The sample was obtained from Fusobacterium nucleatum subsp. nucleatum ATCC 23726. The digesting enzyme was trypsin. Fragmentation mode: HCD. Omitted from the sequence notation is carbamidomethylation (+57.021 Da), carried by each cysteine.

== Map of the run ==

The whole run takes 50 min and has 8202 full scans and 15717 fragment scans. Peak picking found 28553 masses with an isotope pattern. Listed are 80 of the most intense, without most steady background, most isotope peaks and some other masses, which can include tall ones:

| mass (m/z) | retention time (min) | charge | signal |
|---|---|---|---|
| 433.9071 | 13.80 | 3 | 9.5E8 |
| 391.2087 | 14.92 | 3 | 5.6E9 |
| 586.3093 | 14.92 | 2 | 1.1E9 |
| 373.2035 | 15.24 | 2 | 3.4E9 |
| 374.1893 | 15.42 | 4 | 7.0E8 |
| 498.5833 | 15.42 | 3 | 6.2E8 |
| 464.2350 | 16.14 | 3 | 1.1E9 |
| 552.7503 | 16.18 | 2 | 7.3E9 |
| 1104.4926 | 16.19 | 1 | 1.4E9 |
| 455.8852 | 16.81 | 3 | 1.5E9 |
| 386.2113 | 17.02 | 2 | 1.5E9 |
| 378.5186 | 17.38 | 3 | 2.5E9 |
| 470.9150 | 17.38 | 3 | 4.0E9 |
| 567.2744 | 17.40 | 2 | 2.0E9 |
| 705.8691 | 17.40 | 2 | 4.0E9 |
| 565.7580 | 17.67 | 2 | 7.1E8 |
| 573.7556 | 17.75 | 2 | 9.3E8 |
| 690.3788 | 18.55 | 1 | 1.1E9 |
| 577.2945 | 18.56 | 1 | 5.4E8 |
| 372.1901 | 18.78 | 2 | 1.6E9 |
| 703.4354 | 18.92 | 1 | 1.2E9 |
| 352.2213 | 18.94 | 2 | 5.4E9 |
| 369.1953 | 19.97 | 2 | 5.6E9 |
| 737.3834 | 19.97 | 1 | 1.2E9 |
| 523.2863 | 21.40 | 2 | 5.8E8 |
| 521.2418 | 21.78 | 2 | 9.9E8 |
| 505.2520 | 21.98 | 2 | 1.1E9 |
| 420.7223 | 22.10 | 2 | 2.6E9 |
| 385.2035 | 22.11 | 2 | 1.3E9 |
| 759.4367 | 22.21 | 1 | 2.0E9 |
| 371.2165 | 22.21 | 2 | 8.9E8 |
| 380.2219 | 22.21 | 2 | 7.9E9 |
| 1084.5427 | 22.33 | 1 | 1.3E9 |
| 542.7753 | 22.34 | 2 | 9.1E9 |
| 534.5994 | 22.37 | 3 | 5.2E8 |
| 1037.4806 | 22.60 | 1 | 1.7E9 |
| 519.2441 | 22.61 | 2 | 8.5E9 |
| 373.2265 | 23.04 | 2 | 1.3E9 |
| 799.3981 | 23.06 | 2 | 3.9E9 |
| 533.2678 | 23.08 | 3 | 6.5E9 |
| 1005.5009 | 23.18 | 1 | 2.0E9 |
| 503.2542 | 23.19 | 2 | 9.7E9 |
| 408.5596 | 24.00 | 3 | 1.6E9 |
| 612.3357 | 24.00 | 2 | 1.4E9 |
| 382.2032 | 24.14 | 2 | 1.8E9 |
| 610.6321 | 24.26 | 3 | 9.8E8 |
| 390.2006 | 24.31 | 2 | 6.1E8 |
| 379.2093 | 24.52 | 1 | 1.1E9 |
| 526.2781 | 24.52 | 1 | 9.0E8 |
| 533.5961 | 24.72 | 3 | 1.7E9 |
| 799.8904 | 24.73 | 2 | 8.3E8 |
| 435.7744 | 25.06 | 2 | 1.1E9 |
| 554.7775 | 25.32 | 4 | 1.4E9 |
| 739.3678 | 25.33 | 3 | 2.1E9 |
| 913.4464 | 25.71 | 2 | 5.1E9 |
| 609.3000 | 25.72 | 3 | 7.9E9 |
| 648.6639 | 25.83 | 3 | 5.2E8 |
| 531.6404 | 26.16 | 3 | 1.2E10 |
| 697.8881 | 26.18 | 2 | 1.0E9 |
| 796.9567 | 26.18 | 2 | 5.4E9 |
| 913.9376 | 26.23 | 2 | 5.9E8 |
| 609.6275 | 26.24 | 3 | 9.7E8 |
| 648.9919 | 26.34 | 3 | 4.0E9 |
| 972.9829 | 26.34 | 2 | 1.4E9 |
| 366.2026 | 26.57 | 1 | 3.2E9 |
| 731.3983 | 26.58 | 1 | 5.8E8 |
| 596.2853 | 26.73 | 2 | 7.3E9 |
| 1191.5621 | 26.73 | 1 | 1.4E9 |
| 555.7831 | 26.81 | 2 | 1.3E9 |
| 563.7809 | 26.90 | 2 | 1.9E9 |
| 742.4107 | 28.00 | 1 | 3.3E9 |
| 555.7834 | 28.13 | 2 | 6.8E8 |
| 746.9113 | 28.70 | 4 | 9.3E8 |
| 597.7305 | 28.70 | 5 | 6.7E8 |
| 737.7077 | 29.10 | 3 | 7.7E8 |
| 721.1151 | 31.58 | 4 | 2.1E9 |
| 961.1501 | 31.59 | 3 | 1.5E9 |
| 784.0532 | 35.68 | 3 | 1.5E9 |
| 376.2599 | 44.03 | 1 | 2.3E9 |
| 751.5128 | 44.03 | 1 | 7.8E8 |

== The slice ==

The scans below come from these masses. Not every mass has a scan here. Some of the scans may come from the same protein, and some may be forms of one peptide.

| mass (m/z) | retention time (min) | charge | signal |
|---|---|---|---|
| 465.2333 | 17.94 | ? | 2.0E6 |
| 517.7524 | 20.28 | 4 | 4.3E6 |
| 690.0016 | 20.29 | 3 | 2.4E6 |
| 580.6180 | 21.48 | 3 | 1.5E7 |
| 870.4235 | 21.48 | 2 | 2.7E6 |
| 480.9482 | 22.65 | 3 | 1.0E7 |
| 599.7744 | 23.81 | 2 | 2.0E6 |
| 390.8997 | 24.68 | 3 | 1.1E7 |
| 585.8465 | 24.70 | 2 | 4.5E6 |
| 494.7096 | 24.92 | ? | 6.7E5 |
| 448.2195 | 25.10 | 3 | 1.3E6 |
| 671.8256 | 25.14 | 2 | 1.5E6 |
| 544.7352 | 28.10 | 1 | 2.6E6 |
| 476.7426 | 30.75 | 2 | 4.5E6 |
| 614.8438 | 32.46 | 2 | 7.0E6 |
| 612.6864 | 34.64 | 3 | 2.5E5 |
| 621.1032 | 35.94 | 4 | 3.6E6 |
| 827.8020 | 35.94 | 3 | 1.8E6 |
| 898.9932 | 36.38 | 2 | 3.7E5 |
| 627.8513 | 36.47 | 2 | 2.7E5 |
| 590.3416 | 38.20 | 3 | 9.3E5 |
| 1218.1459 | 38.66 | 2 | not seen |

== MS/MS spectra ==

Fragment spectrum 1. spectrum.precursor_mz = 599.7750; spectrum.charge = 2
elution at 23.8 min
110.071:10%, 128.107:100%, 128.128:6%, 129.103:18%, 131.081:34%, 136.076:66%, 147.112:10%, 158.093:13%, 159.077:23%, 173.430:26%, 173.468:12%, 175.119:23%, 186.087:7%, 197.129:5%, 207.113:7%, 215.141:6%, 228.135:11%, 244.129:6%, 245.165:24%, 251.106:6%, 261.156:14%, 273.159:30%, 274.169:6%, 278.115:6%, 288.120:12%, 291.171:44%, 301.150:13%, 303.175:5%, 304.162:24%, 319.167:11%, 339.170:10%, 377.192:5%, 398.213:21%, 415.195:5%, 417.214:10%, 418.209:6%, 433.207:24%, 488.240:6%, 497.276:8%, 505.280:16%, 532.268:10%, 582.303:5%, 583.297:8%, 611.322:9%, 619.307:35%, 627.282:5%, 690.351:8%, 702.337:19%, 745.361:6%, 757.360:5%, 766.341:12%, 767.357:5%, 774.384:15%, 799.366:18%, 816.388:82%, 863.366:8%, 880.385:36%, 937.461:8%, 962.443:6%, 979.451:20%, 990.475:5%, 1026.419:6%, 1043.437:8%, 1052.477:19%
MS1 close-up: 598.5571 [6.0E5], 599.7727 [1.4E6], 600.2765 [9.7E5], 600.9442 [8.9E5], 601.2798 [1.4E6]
Best candidate: (ac)-LYNM(ox)SVEER (confidence 0.85)
From: Glycosyltransferase, group 1 family protein (HMPREF0397_1952, D5RFG7)
Annotated peaks: y1 175.119, y2 304.162, y4 532.268, y5 619.307, y7 880.385, y8 1043.437, b2 319.167, b3 433.207, b6 766.341, y1-NH3 158.093, y6-CH4SO 702.337, y7-CH4SO 816.388, y7-NH3 863.366, y8-CH4SO 979.451, y8-NH3 1026.419, b2-H2O 301.150, b3-H2O 415.195, a1 128.107, a2 291.171, internal YN 278.115, imm Y 136.076

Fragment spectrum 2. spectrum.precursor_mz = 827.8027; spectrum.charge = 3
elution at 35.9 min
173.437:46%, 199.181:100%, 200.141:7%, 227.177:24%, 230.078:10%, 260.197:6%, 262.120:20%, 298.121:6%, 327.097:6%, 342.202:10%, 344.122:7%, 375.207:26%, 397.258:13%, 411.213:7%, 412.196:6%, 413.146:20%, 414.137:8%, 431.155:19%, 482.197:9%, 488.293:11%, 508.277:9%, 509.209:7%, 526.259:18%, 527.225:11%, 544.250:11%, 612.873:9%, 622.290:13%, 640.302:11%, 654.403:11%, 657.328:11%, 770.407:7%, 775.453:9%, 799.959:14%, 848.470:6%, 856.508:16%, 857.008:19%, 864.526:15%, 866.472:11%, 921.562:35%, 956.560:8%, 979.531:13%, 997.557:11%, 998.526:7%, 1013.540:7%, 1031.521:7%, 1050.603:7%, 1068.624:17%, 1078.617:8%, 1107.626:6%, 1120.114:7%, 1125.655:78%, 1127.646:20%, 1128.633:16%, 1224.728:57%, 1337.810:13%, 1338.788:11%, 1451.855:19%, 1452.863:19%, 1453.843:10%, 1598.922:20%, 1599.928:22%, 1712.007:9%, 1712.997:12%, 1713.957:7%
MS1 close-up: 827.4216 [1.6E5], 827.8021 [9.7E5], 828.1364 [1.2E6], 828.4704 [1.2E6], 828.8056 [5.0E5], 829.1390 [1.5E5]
Best candidate: LIDNNSIIFNIVGFGPLKEHLK (confidence 0.99)
From: Glycosyltransferase, group 1 family protein (HMPREF0397_1952, D5RFG7)
Annotated peaks: y2 260.197, y3 397.258, y5 654.403, y7 864.526, y8 921.562, y9 1068.624, y10 1125.655, y11 1224.728, y11^2 612.873, y12 1337.810, y13 1451.855, y14 1598.922, y14^2 799.959, y15 1712.007, y15^2 856.508, y17^2 956.560, b2 227.177, b3 342.202, b6 657.328, b7 770.407, y9-H2O 1050.603, y10-H2O 1107.626, b6-NH3 640.302, b8-NH3 866.472, b9-NH3 1013.540, a2 199.181, internal DN 230.078, internal FN 262.120, internal DNN 344.122, internal IFN 375.207, internal DNNS 431.155, internal IIFN 488.293, y15^2 isotope 857.008, y13 isotope 1452.863, y14 isotope 1599.928, y15 isotope 1712.997

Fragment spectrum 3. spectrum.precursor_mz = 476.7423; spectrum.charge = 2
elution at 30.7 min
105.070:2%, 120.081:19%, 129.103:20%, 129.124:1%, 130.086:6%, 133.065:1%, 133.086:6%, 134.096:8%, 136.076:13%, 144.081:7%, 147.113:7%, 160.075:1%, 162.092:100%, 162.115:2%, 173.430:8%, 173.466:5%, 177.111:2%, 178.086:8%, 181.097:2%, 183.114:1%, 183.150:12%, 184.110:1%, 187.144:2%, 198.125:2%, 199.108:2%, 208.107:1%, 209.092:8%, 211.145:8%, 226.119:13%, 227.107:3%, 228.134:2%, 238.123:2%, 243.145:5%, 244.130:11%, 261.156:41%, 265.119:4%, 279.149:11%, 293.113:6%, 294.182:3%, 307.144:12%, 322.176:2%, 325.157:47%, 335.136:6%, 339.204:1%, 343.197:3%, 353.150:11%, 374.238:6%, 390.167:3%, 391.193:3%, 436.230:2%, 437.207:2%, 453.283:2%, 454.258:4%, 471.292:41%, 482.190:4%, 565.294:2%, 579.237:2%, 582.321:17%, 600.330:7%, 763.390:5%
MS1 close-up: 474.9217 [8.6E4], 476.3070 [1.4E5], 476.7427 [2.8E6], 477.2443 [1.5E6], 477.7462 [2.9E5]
Best candidate: (ac)-FYEPINK (confidence 0.90)
From: Glycosyltransferase, group 1 family protein (HMPREF0397_1952, D5RFG7)
Annotated peaks: y1 147.113, y2 261.156, y3 374.238, y4 471.292, y5 600.330, y6 763.390, b2 353.150, b3 482.190, b4 579.237, y1-H2O 129.103, y1-NH3 130.086, y2-H2O 243.145, y2-NH3 244.130, y4-H2O 453.283, y4-NH3 454.258, y5-H2O 582.321, b2-H2O 335.136, a1 162.092, a2 325.157, internal PI-CO 183.150, internal PI 211.145, internal IN 228.134, internal YE-CO 265.119, internal YE 293.113, internal YEP 390.167, imm F 120.081, imm Y 136.076

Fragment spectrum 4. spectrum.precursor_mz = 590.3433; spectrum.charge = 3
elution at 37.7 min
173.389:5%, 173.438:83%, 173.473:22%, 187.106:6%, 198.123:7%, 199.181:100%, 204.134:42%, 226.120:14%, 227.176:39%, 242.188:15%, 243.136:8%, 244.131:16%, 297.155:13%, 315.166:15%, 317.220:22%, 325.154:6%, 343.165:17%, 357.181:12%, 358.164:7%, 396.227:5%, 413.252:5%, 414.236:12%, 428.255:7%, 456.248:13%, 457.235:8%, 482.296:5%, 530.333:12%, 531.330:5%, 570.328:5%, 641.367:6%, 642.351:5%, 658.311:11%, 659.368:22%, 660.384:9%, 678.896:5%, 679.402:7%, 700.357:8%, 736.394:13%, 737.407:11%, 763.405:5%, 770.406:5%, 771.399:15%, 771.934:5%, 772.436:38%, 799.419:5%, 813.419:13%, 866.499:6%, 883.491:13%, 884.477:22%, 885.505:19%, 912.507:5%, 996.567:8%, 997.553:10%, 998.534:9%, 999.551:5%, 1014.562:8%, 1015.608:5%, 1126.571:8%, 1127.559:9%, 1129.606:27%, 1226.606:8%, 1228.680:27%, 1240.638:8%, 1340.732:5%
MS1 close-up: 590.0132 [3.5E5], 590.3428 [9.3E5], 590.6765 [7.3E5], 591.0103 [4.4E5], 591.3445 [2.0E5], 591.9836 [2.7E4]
Best candidate: ILAN(deam)KVDEIIENVLKG (confidence 0.95)
From: Glycosyltransferase, group 1 family protein (HMPREF0397_1952, D5RFG7)
Annotated peaks: y2 204.134, y3 317.220, y5 530.333, y6 659.368, y10 1129.606, y11 1228.680, y12^2 678.896, y13^2 736.394, y14^2 771.934, b2 227.176, b8 884.477, b9 997.553, y2-NH3 187.106, y6-H2O 641.367, y6-NH3 642.351, y9-H2O 996.567, y14-NH3^2 763.405, b7-H2O 737.407, a2 199.181, internal LK 242.188, internal EI 243.136, internal N(deam)K 244.131, internal AN(deam)K 315.166, internal DEI 358.164, internal AN(deam)KV 414.236, internal IENV 456.248, y12^2 isotope 679.402

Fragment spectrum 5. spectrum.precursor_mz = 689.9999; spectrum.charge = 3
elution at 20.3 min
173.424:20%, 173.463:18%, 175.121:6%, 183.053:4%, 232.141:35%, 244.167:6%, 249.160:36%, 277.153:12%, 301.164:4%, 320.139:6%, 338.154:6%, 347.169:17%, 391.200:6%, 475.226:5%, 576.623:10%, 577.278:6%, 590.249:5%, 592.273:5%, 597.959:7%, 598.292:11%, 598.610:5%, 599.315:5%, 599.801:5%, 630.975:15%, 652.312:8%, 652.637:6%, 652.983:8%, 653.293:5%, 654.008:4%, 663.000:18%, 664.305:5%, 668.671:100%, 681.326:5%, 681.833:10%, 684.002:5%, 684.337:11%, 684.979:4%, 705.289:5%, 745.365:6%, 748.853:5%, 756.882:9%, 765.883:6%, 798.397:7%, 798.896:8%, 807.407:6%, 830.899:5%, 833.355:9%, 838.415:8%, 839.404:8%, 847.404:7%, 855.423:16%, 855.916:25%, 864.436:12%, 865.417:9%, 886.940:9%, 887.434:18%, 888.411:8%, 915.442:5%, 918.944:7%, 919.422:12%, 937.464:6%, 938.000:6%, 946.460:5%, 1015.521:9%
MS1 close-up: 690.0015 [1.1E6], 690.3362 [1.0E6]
Best candidate: LYNM(ox)SVEEREQLGRN(deam)GR (confidence 0.55)
From: Glycosyltransferase, group 1 family protein (HMPREF0397_1952, D5RFG7), if the peptide is right
Annotated peaks: y1 175.121, y2 232.141, y3 347.169, y13^2 765.883, y14^2 839.404, y16^3 652.312, b2 277.153, b3 391.200, b15^2 918.944, y10-H2O^2 599.315, y10-NH3^2 599.801, y13-H2O^2 756.882, y14-CH4SO^2 807.407, y14-NH3^2 830.899, y15-H2O^2 887.434, a2 249.160, p-CH4SO^3 668.671, p-H2O^3 684.002, p-NH3^3 684.337

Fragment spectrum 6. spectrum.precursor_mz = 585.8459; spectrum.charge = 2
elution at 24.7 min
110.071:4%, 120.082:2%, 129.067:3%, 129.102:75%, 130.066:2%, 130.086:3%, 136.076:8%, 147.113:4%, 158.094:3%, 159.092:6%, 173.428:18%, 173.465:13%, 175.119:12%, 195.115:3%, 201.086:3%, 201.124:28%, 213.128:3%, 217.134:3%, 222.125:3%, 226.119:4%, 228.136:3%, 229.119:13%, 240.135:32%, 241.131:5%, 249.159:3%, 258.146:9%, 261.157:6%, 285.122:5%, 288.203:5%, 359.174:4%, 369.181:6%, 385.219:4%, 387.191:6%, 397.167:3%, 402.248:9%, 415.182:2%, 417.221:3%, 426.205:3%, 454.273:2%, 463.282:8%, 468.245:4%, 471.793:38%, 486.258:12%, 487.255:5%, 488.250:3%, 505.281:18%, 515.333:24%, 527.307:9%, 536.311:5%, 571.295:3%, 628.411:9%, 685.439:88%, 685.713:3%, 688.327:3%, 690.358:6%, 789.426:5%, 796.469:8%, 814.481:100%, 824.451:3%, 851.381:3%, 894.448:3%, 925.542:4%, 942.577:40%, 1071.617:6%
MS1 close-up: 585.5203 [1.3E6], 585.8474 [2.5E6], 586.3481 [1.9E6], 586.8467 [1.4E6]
Best candidate: VEKEGILNIR (confidence 0.99)
From: Glycosyltransferase, group 1 family protein (HMPREF0397_1952, D5RFG7)
Annotated peaks: y1 175.119, y2 288.203, y3 402.248, y4 515.333, y5 628.411, y6 685.439, y7 814.481, y8 942.577, y8^2 471.793, y9 1071.617, y9^2 536.311, b2 229.119, b4 486.258, y1-NH3 158.094, y7-H2O 796.469, y8-NH3 925.542, y8-NH3^2 463.282, y9-H2O^2 527.307, b4-H2O 468.245, a2 201.124, internal LN 228.136, internal EK-H2O 240.135, internal EK 258.146, internal EKE-H2O 369.181, internal EKE 387.191

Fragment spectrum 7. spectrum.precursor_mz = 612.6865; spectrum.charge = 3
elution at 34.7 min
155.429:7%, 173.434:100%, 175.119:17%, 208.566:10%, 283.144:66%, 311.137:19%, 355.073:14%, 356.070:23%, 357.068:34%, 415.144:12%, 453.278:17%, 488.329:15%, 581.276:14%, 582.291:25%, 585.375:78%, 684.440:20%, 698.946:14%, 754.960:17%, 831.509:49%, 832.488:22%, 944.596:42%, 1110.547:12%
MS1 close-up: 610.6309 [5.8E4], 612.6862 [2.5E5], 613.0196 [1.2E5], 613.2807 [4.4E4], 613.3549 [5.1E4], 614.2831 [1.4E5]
Best candidate: FYEPINKIFVPSLLR (confidence 0.99)
From: Glycosyltransferase, group 1 family protein (HMPREF0397_1952, D5RFG7)
Annotated peaks: y1 175.119, y5 585.375, y6 684.440, y7 831.509, y8 944.596, y12^2 698.946, b2 311.137, y13-NH3^2 754.960, a2 283.144

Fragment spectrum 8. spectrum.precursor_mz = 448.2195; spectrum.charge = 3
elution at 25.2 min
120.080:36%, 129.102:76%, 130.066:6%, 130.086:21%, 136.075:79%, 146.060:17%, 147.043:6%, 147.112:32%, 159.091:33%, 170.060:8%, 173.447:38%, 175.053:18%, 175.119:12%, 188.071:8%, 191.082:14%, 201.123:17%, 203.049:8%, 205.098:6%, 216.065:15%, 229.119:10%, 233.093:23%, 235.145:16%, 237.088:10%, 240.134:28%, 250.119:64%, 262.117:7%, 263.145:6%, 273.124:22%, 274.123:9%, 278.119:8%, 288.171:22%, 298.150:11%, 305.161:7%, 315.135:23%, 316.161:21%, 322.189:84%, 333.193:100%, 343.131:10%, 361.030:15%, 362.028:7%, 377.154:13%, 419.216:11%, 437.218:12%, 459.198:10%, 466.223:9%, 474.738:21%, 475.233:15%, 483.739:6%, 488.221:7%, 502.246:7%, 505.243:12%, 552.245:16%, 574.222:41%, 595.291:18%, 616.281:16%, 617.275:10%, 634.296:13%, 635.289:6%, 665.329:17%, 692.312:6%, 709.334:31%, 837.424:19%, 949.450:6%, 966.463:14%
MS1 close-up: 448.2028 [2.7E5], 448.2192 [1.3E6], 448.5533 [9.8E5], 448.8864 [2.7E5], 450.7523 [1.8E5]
Best candidate: NYVEKNFDWK (confidence 0.99)
From: Glycosyltransferase, group 1 family protein (HMPREF0397_1952, D5RFG7)
Annotated peaks: y1 147.112, y2 333.193, y4 595.291, y4^2 298.150, y5 709.334, y6 837.424, y6^2 419.216, y7 966.463, y7^2 483.739, b2 278.119, y1-H2O 129.102, y1-NH3 130.086, y2-NH3 316.161, y5-NH3 692.312, y7-NH3 949.450, y7-H2O^2 474.738, y7-NH3^2 475.233, b4-H2O 488.221, a2 250.119, internal VE-CO 201.123, internal VE 229.119, internal NF 262.117, internal KNFD 505.243, imm F 120.080, imm Y 136.075, imm W 159.091

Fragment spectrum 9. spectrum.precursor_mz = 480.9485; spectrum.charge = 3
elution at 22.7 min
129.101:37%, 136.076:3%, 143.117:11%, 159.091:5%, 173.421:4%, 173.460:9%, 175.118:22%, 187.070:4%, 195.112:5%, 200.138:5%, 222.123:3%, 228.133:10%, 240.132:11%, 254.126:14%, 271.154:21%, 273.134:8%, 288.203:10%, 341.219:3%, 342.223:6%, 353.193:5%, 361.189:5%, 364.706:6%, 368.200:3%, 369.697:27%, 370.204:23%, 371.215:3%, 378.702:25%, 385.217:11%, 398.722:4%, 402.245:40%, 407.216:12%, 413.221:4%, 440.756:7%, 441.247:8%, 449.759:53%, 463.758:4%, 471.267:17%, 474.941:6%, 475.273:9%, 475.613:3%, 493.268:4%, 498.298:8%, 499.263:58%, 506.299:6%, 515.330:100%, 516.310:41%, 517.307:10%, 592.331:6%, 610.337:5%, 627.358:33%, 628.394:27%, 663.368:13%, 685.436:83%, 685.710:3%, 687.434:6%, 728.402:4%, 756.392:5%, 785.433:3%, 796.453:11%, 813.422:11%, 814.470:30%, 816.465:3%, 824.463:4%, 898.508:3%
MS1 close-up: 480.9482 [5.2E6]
Relative to scan 6, the neutral mass is about 270.15 Da heavier. The peaks in common include that scan's y1, y2, y3, y4, y6 and y7. Moved by the same mass: scan 6's b2 to 499.263 (b4 here), b4 to 756.392 (b6 here).
Best candidate: NRVEKEGILNIR (confidence 0.99)
From: Glycosyltransferase, group 1 family protein (HMPREF0397_1952, D5RFG7)
Annotated peaks: y1 175.118, y2 288.203, y3 402.245, y4 515.330, y6 685.436, y7 814.470, b2 271.154, b4 499.263, b5 627.358, b6 756.392, b6^2 378.702, b7 813.422, b7^2 407.216, b8^2 463.758, y3-NH3 385.217, y4-NH3 498.298, b2-NH3 254.126, b3-NH3 353.193, b5-NH3 610.337, b6-H2O^2 369.697, a3 342.223, a4 471.267, a6 728.402, p-H2O^3 474.941, p-NH3^3 475.273, internal EG 187.070, internal LN-CO 200.138, internal LN 228.133, internal ILN 341.219

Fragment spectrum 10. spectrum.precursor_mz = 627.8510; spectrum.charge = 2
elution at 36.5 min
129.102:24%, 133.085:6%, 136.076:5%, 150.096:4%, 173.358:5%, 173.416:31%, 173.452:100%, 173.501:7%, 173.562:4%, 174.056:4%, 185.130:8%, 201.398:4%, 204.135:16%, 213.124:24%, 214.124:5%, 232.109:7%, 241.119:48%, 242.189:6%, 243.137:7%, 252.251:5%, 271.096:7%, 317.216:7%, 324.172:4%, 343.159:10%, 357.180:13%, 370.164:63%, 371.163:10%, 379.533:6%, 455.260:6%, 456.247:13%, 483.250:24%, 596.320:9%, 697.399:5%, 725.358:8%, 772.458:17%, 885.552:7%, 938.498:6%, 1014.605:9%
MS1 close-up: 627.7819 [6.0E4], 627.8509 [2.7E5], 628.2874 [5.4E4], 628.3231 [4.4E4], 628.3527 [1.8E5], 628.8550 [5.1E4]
Compared with scan 4, this peptide measures about 514.32 Da lighter. Recurring here: that scan's y2 and y3. Moved by the same mass: scan 4's b8 to 370.164 (b3 here).
Best candidate: (+26)-VDEIIENVLKG (confidence 0.90)
From: Glycosyltransferase, group 1 family protein (HMPREF0397_1952, D5RFG7)
Annotated peaks: y2 204.135, y3 317.216, y7 772.458, y8 885.552, b2 241.119, b3 370.164, b4 483.250, b5 596.320, b6 725.358, b8 938.498, a2 213.124, internal LK 242.189, internal IEN 357.180, internal IENV 456.247

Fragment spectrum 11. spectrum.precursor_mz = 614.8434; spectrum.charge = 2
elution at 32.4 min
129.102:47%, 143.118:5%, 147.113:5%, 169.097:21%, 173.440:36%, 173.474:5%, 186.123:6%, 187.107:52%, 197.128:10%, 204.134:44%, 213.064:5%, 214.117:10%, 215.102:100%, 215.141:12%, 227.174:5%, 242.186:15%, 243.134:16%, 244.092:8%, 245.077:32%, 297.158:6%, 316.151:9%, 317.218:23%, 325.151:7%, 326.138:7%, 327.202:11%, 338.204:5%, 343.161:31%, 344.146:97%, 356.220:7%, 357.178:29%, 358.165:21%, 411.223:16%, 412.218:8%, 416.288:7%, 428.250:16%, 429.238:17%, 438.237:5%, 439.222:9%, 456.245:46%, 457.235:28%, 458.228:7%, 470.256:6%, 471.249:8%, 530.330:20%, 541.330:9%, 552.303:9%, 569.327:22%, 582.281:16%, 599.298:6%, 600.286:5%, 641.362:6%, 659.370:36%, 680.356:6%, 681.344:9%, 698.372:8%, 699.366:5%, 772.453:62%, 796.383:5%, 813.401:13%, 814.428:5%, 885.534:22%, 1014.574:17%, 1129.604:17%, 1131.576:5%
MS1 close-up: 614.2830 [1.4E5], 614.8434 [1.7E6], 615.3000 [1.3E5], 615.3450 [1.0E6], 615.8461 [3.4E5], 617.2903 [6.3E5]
Relative to scan 10, this peptide measures about 26.02 Da lighter. The peaks in common include scan 10's y2, y3, y7 and y8. Shifted by that mass: that scan's b2 to 215.102, b3 to 344.146, b4 to 457.235.
Best candidate: VDEIIENVLKG (confidence 0.99)
From: Glycosyltransferase, group 1 family protein (HMPREF0397_1952, D5RFG7)
Annotated peaks: y2 204.134, y3 317.218, y4 416.288, y5 530.330, y6 659.370, y7 772.453, y8 885.534, y9 1014.574, y10 1129.604, b2 215.102, b3 344.146, b4 457.235, b6 699.366, b7 813.401, y2-H2O 186.123, y6-H2O 641.362, b3-H2O 326.138, b4-H2O 439.222, b5-H2O 552.303, b6-H2O 681.344, b7-NH3 796.383, a2 187.107, a3 316.151, internal NV 214.117, internal EI-CO 215.141, internal II 227.174, internal LK 242.186, internal EI 243.134, internal EN 244.092, internal DE 245.077, internal ENV-H2O 325.151, internal NVL 327.202, internal EII-H2O 338.204, internal ENV 343.161, internal EII 356.220, internal IEN 357.178, internal IENV 456.245, internal IIEN 470.256

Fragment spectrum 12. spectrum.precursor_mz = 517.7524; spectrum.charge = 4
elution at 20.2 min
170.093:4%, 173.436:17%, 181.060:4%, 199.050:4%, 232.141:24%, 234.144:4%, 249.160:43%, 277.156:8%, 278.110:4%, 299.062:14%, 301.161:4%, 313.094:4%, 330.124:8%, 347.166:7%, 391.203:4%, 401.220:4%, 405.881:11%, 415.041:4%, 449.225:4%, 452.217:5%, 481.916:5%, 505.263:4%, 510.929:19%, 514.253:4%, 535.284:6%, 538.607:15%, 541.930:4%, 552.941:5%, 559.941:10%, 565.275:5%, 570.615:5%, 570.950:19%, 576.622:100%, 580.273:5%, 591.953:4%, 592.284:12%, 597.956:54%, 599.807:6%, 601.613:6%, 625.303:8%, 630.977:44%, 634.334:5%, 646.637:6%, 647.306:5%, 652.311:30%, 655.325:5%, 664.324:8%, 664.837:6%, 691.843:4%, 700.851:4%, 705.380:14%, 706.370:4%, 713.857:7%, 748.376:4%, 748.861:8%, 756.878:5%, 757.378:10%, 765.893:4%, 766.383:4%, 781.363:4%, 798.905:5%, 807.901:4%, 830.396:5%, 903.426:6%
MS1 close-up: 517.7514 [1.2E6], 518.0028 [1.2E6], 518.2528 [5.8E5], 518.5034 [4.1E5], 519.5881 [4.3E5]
Best candidate: LYNM(ox)SVEEREQLGRN(deam)GR (confidence 0.98)
From: Glycosyltransferase, group 1 family protein (HMPREF0397_1952, D5RFG7)
Annotated peaks: y2 232.141, y3 347.166, y7^2 401.220, y10^3 405.881, y12^3 481.916, y13^2 765.893, y13^3 510.929, y14^3 559.941, y15^3 597.956, y16^3 652.311, b2 277.156, b3 391.203, y9-NH3^2 535.284, y10-NH3^2 599.807, y11-NH3^2 664.324, y12-NH3^2 713.857, y13-H2O^2 756.878, y13-NH3^2 757.378, y14-H2O^2 830.396, a2 249.160

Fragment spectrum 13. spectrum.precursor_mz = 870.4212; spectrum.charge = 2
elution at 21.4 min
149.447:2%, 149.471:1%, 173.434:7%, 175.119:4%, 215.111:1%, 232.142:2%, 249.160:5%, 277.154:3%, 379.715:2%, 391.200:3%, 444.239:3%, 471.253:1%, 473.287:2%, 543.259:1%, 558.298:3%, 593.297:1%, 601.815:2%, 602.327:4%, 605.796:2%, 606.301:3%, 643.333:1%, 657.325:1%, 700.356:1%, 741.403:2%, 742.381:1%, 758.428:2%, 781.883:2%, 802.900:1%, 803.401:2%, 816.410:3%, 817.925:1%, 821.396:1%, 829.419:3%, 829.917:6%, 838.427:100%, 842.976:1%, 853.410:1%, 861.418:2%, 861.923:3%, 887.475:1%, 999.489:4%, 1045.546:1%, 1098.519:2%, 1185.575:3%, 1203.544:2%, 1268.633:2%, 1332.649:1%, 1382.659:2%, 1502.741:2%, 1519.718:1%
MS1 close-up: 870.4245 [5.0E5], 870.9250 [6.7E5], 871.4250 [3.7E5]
Relative to scan 12, this peptide measures about 328.15 Da lighter. Recurring here: that scan's b2, b3 and y2. Moved by the same mass, divided by the ion's charge: that scan's y13^2 to 601.815 (y10^2 here).
Best candidate: LYNM(ox)SVEEREQLGR (confidence 0.99)
From: Glycosyltransferase, group 1 family protein (HMPREF0397_1952, D5RFG7)
Annotated peaks: y1 175.119, y2 232.142, y4 473.287, y5 602.327, y6 758.428, y7 887.475, y7^2 444.239, y9^2 558.298, y10^2 601.815, b2 277.154, b3 391.200, y2-NH3 215.111, y6-NH3 741.403, y8-NH3 999.489, y10-NH3 1185.575, y10-NH3^2 593.297, y11-NH3 1332.649, a2 249.160, p-CH4SO^2 838.427, p-H2O^2 861.418, p-NH3^2 861.923, internal EREQ 543.259

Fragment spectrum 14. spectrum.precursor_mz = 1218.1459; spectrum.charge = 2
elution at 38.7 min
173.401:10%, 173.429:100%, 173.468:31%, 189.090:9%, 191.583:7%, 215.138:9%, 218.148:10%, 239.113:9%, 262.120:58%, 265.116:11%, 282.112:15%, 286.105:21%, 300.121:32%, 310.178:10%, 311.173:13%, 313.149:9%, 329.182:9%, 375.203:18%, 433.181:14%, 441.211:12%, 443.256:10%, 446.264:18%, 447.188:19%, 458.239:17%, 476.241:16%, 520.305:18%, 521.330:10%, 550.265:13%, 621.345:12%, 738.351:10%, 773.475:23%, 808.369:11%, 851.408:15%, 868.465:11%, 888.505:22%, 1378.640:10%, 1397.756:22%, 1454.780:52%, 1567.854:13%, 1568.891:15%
Best candidate: FNITYTGAIGPANNLDTLLDLAK (confidence 0.90)
From: Glycosyltransferase, group 1 family protein (HMPREF0397_1952, D5RFG7)
Annotated peaks: y2 218.148, y4 446.264, y7 773.475, y8 888.505, y13 1397.756, y14 1454.780, y15 1567.854, b2 262.120, b3 375.203, b4-H2O 458.239, b8-NH3 851.408, internal NIT-H2O 311.173, internal NIT 329.182

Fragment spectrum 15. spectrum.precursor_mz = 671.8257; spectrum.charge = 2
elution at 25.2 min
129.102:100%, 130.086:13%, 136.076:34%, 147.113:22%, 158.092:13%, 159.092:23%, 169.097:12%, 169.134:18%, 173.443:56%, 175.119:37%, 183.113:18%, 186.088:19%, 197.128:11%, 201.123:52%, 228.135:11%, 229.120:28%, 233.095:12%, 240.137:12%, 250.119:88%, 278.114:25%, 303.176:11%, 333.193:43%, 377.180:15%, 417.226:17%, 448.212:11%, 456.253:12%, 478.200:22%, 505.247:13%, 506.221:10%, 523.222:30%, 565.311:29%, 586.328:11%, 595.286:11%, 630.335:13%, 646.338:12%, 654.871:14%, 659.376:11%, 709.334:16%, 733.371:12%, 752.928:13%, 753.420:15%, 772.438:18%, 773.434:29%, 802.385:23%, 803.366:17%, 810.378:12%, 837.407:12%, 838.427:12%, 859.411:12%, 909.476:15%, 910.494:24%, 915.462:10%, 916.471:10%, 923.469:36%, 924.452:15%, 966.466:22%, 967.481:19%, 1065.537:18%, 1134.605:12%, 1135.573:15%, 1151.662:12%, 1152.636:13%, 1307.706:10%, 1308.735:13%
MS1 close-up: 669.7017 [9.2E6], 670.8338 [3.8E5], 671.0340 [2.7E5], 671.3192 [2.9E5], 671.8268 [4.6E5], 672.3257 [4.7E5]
Same neutral mass as scan 8, at another charge and at about the same time. Shared peaks include scan 8's b2, y1, y2, y4, y5 and y7.
Best candidate: NYVEKNFDWK (confidence 0.99)
From: Glycosyltransferase, group 1 family protein (HMPREF0397_1952, D5RFG7)
Annotated peaks: y1 147.113, y2 333.193, y3 448.212, y4 595.286, y5 709.334, y7 966.466, y8 1065.537, b2 278.114, b3 377.180, b4 506.221, y1-H2O 129.102, y1-NH3 130.086, a2 250.119, imm Y 136.076, imm W 159.092

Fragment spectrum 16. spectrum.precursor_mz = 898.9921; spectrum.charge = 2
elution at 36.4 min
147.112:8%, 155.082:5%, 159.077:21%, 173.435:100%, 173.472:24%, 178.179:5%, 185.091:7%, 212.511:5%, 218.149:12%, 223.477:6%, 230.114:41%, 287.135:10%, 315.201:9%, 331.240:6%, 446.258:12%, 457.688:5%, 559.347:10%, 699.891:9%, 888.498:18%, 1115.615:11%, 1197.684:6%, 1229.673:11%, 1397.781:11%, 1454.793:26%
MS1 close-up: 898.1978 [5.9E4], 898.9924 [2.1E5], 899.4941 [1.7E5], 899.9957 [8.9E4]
Compared with scan 14, the neutral mass is about 638.31 Da lighter. Recurring here: scan 14's y2, y4, y8, y13 and y14.
Best candidate: TGAIGPANNLDTLLDLAK (confidence 0.99)
From: Glycosyltransferase, group 1 family protein (HMPREF0397_1952, D5RFG7)
Annotated peaks: y1 147.112, y2 218.149, y3 331.240, y4 446.258, y5 559.347, y8 888.498, y10 1115.615, y11 1229.673, y13 1397.781, y14 1454.793, b2 159.077, b3 230.114, internal GP 155.082

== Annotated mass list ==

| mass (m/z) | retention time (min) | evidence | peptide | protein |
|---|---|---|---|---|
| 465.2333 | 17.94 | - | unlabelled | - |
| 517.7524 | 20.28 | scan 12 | LYNM(ox)SVEEREQLGRN(deam)GR | Glycosyltransferase, group 1 family protein (D5RFG7) |
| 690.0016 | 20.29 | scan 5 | LYNM(ox)SVEEREQLGRN(deam)GR (uncertain) | Glycosyltransferase, group 1 family protein (D5RFG7), if the peptide is right |
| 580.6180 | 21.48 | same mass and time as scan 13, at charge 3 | LYNM(ox)SVEEREQLGR | Glycosyltransferase, group 1 family protein (D5RFG7) |
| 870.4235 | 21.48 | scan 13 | LYNM(ox)SVEEREQLGR | Glycosyltransferase, group 1 family protein (D5RFG7) |
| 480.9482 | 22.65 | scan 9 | NRVEKEGILNIR | Glycosyltransferase, group 1 family protein (D5RFG7) |
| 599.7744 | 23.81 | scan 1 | (ac)-LYNM(ox)SVEER | Glycosyltransferase, group 1 family protein (D5RFG7) |
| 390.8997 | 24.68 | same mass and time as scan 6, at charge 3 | VEKEGILNIR | Glycosyltransferase, group 1 family protein (D5RFG7) |
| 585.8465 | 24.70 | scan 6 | VEKEGILNIR | Glycosyltransferase, group 1 family protein (D5RFG7) |
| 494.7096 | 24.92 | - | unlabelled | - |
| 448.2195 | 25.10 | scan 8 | NYVEKNFDWK | Glycosyltransferase, group 1 family protein (D5RFG7) |
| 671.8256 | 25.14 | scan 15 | NYVEKNFDWK | Glycosyltransferase, group 1 family protein (D5RFG7) |
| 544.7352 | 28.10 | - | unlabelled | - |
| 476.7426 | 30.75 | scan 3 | (ac)-FYEPINK | Glycosyltransferase, group 1 family protein (D5RFG7) |
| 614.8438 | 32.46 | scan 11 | VDEIIENVLKG | Glycosyltransferase, group 1 family protein (D5RFG7) |
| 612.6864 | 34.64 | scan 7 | FYEPINKIFVPSLLR | Glycosyltransferase, group 1 family protein (D5RFG7) |
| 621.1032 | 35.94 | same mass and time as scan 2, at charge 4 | LIDNNSIIFNIVGFGPLKEHLK | Glycosyltransferase, group 1 family protein (D5RFG7) |
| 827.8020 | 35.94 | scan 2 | LIDNNSIIFNIVGFGPLKEHLK | Glycosyltransferase, group 1 family protein (D5RFG7) |
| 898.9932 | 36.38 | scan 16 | TGAIGPANNLDTLLDLAK | Glycosyltransferase, group 1 family protein (D5RFG7) |
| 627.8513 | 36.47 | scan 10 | (+26)-VDEIIENVLKG | Glycosyltransferase, group 1 family protein (D5RFG7) |
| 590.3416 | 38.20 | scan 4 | ILAN(deam)KVDEIIENVLKG | Glycosyltransferase, group 1 family protein (D5RFG7) |
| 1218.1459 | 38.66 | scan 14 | FNITYTGAIGPANNLDTLLDLAK | Glycosyltransferase, group 1 family protein (D5RFG7) |

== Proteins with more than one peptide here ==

- Scans 1, 2, 3, 4, 6, 7, 8, 9, 10, 11, 12, 13, 14, 15 and 16: 13 peptides of Glycosyltransferase, group 1 family protein (HMPREF0397_1952, D5RFG7). These scans cover residues 221-292 and 361-403 of its 403 residues. Scan 5 may belong here too.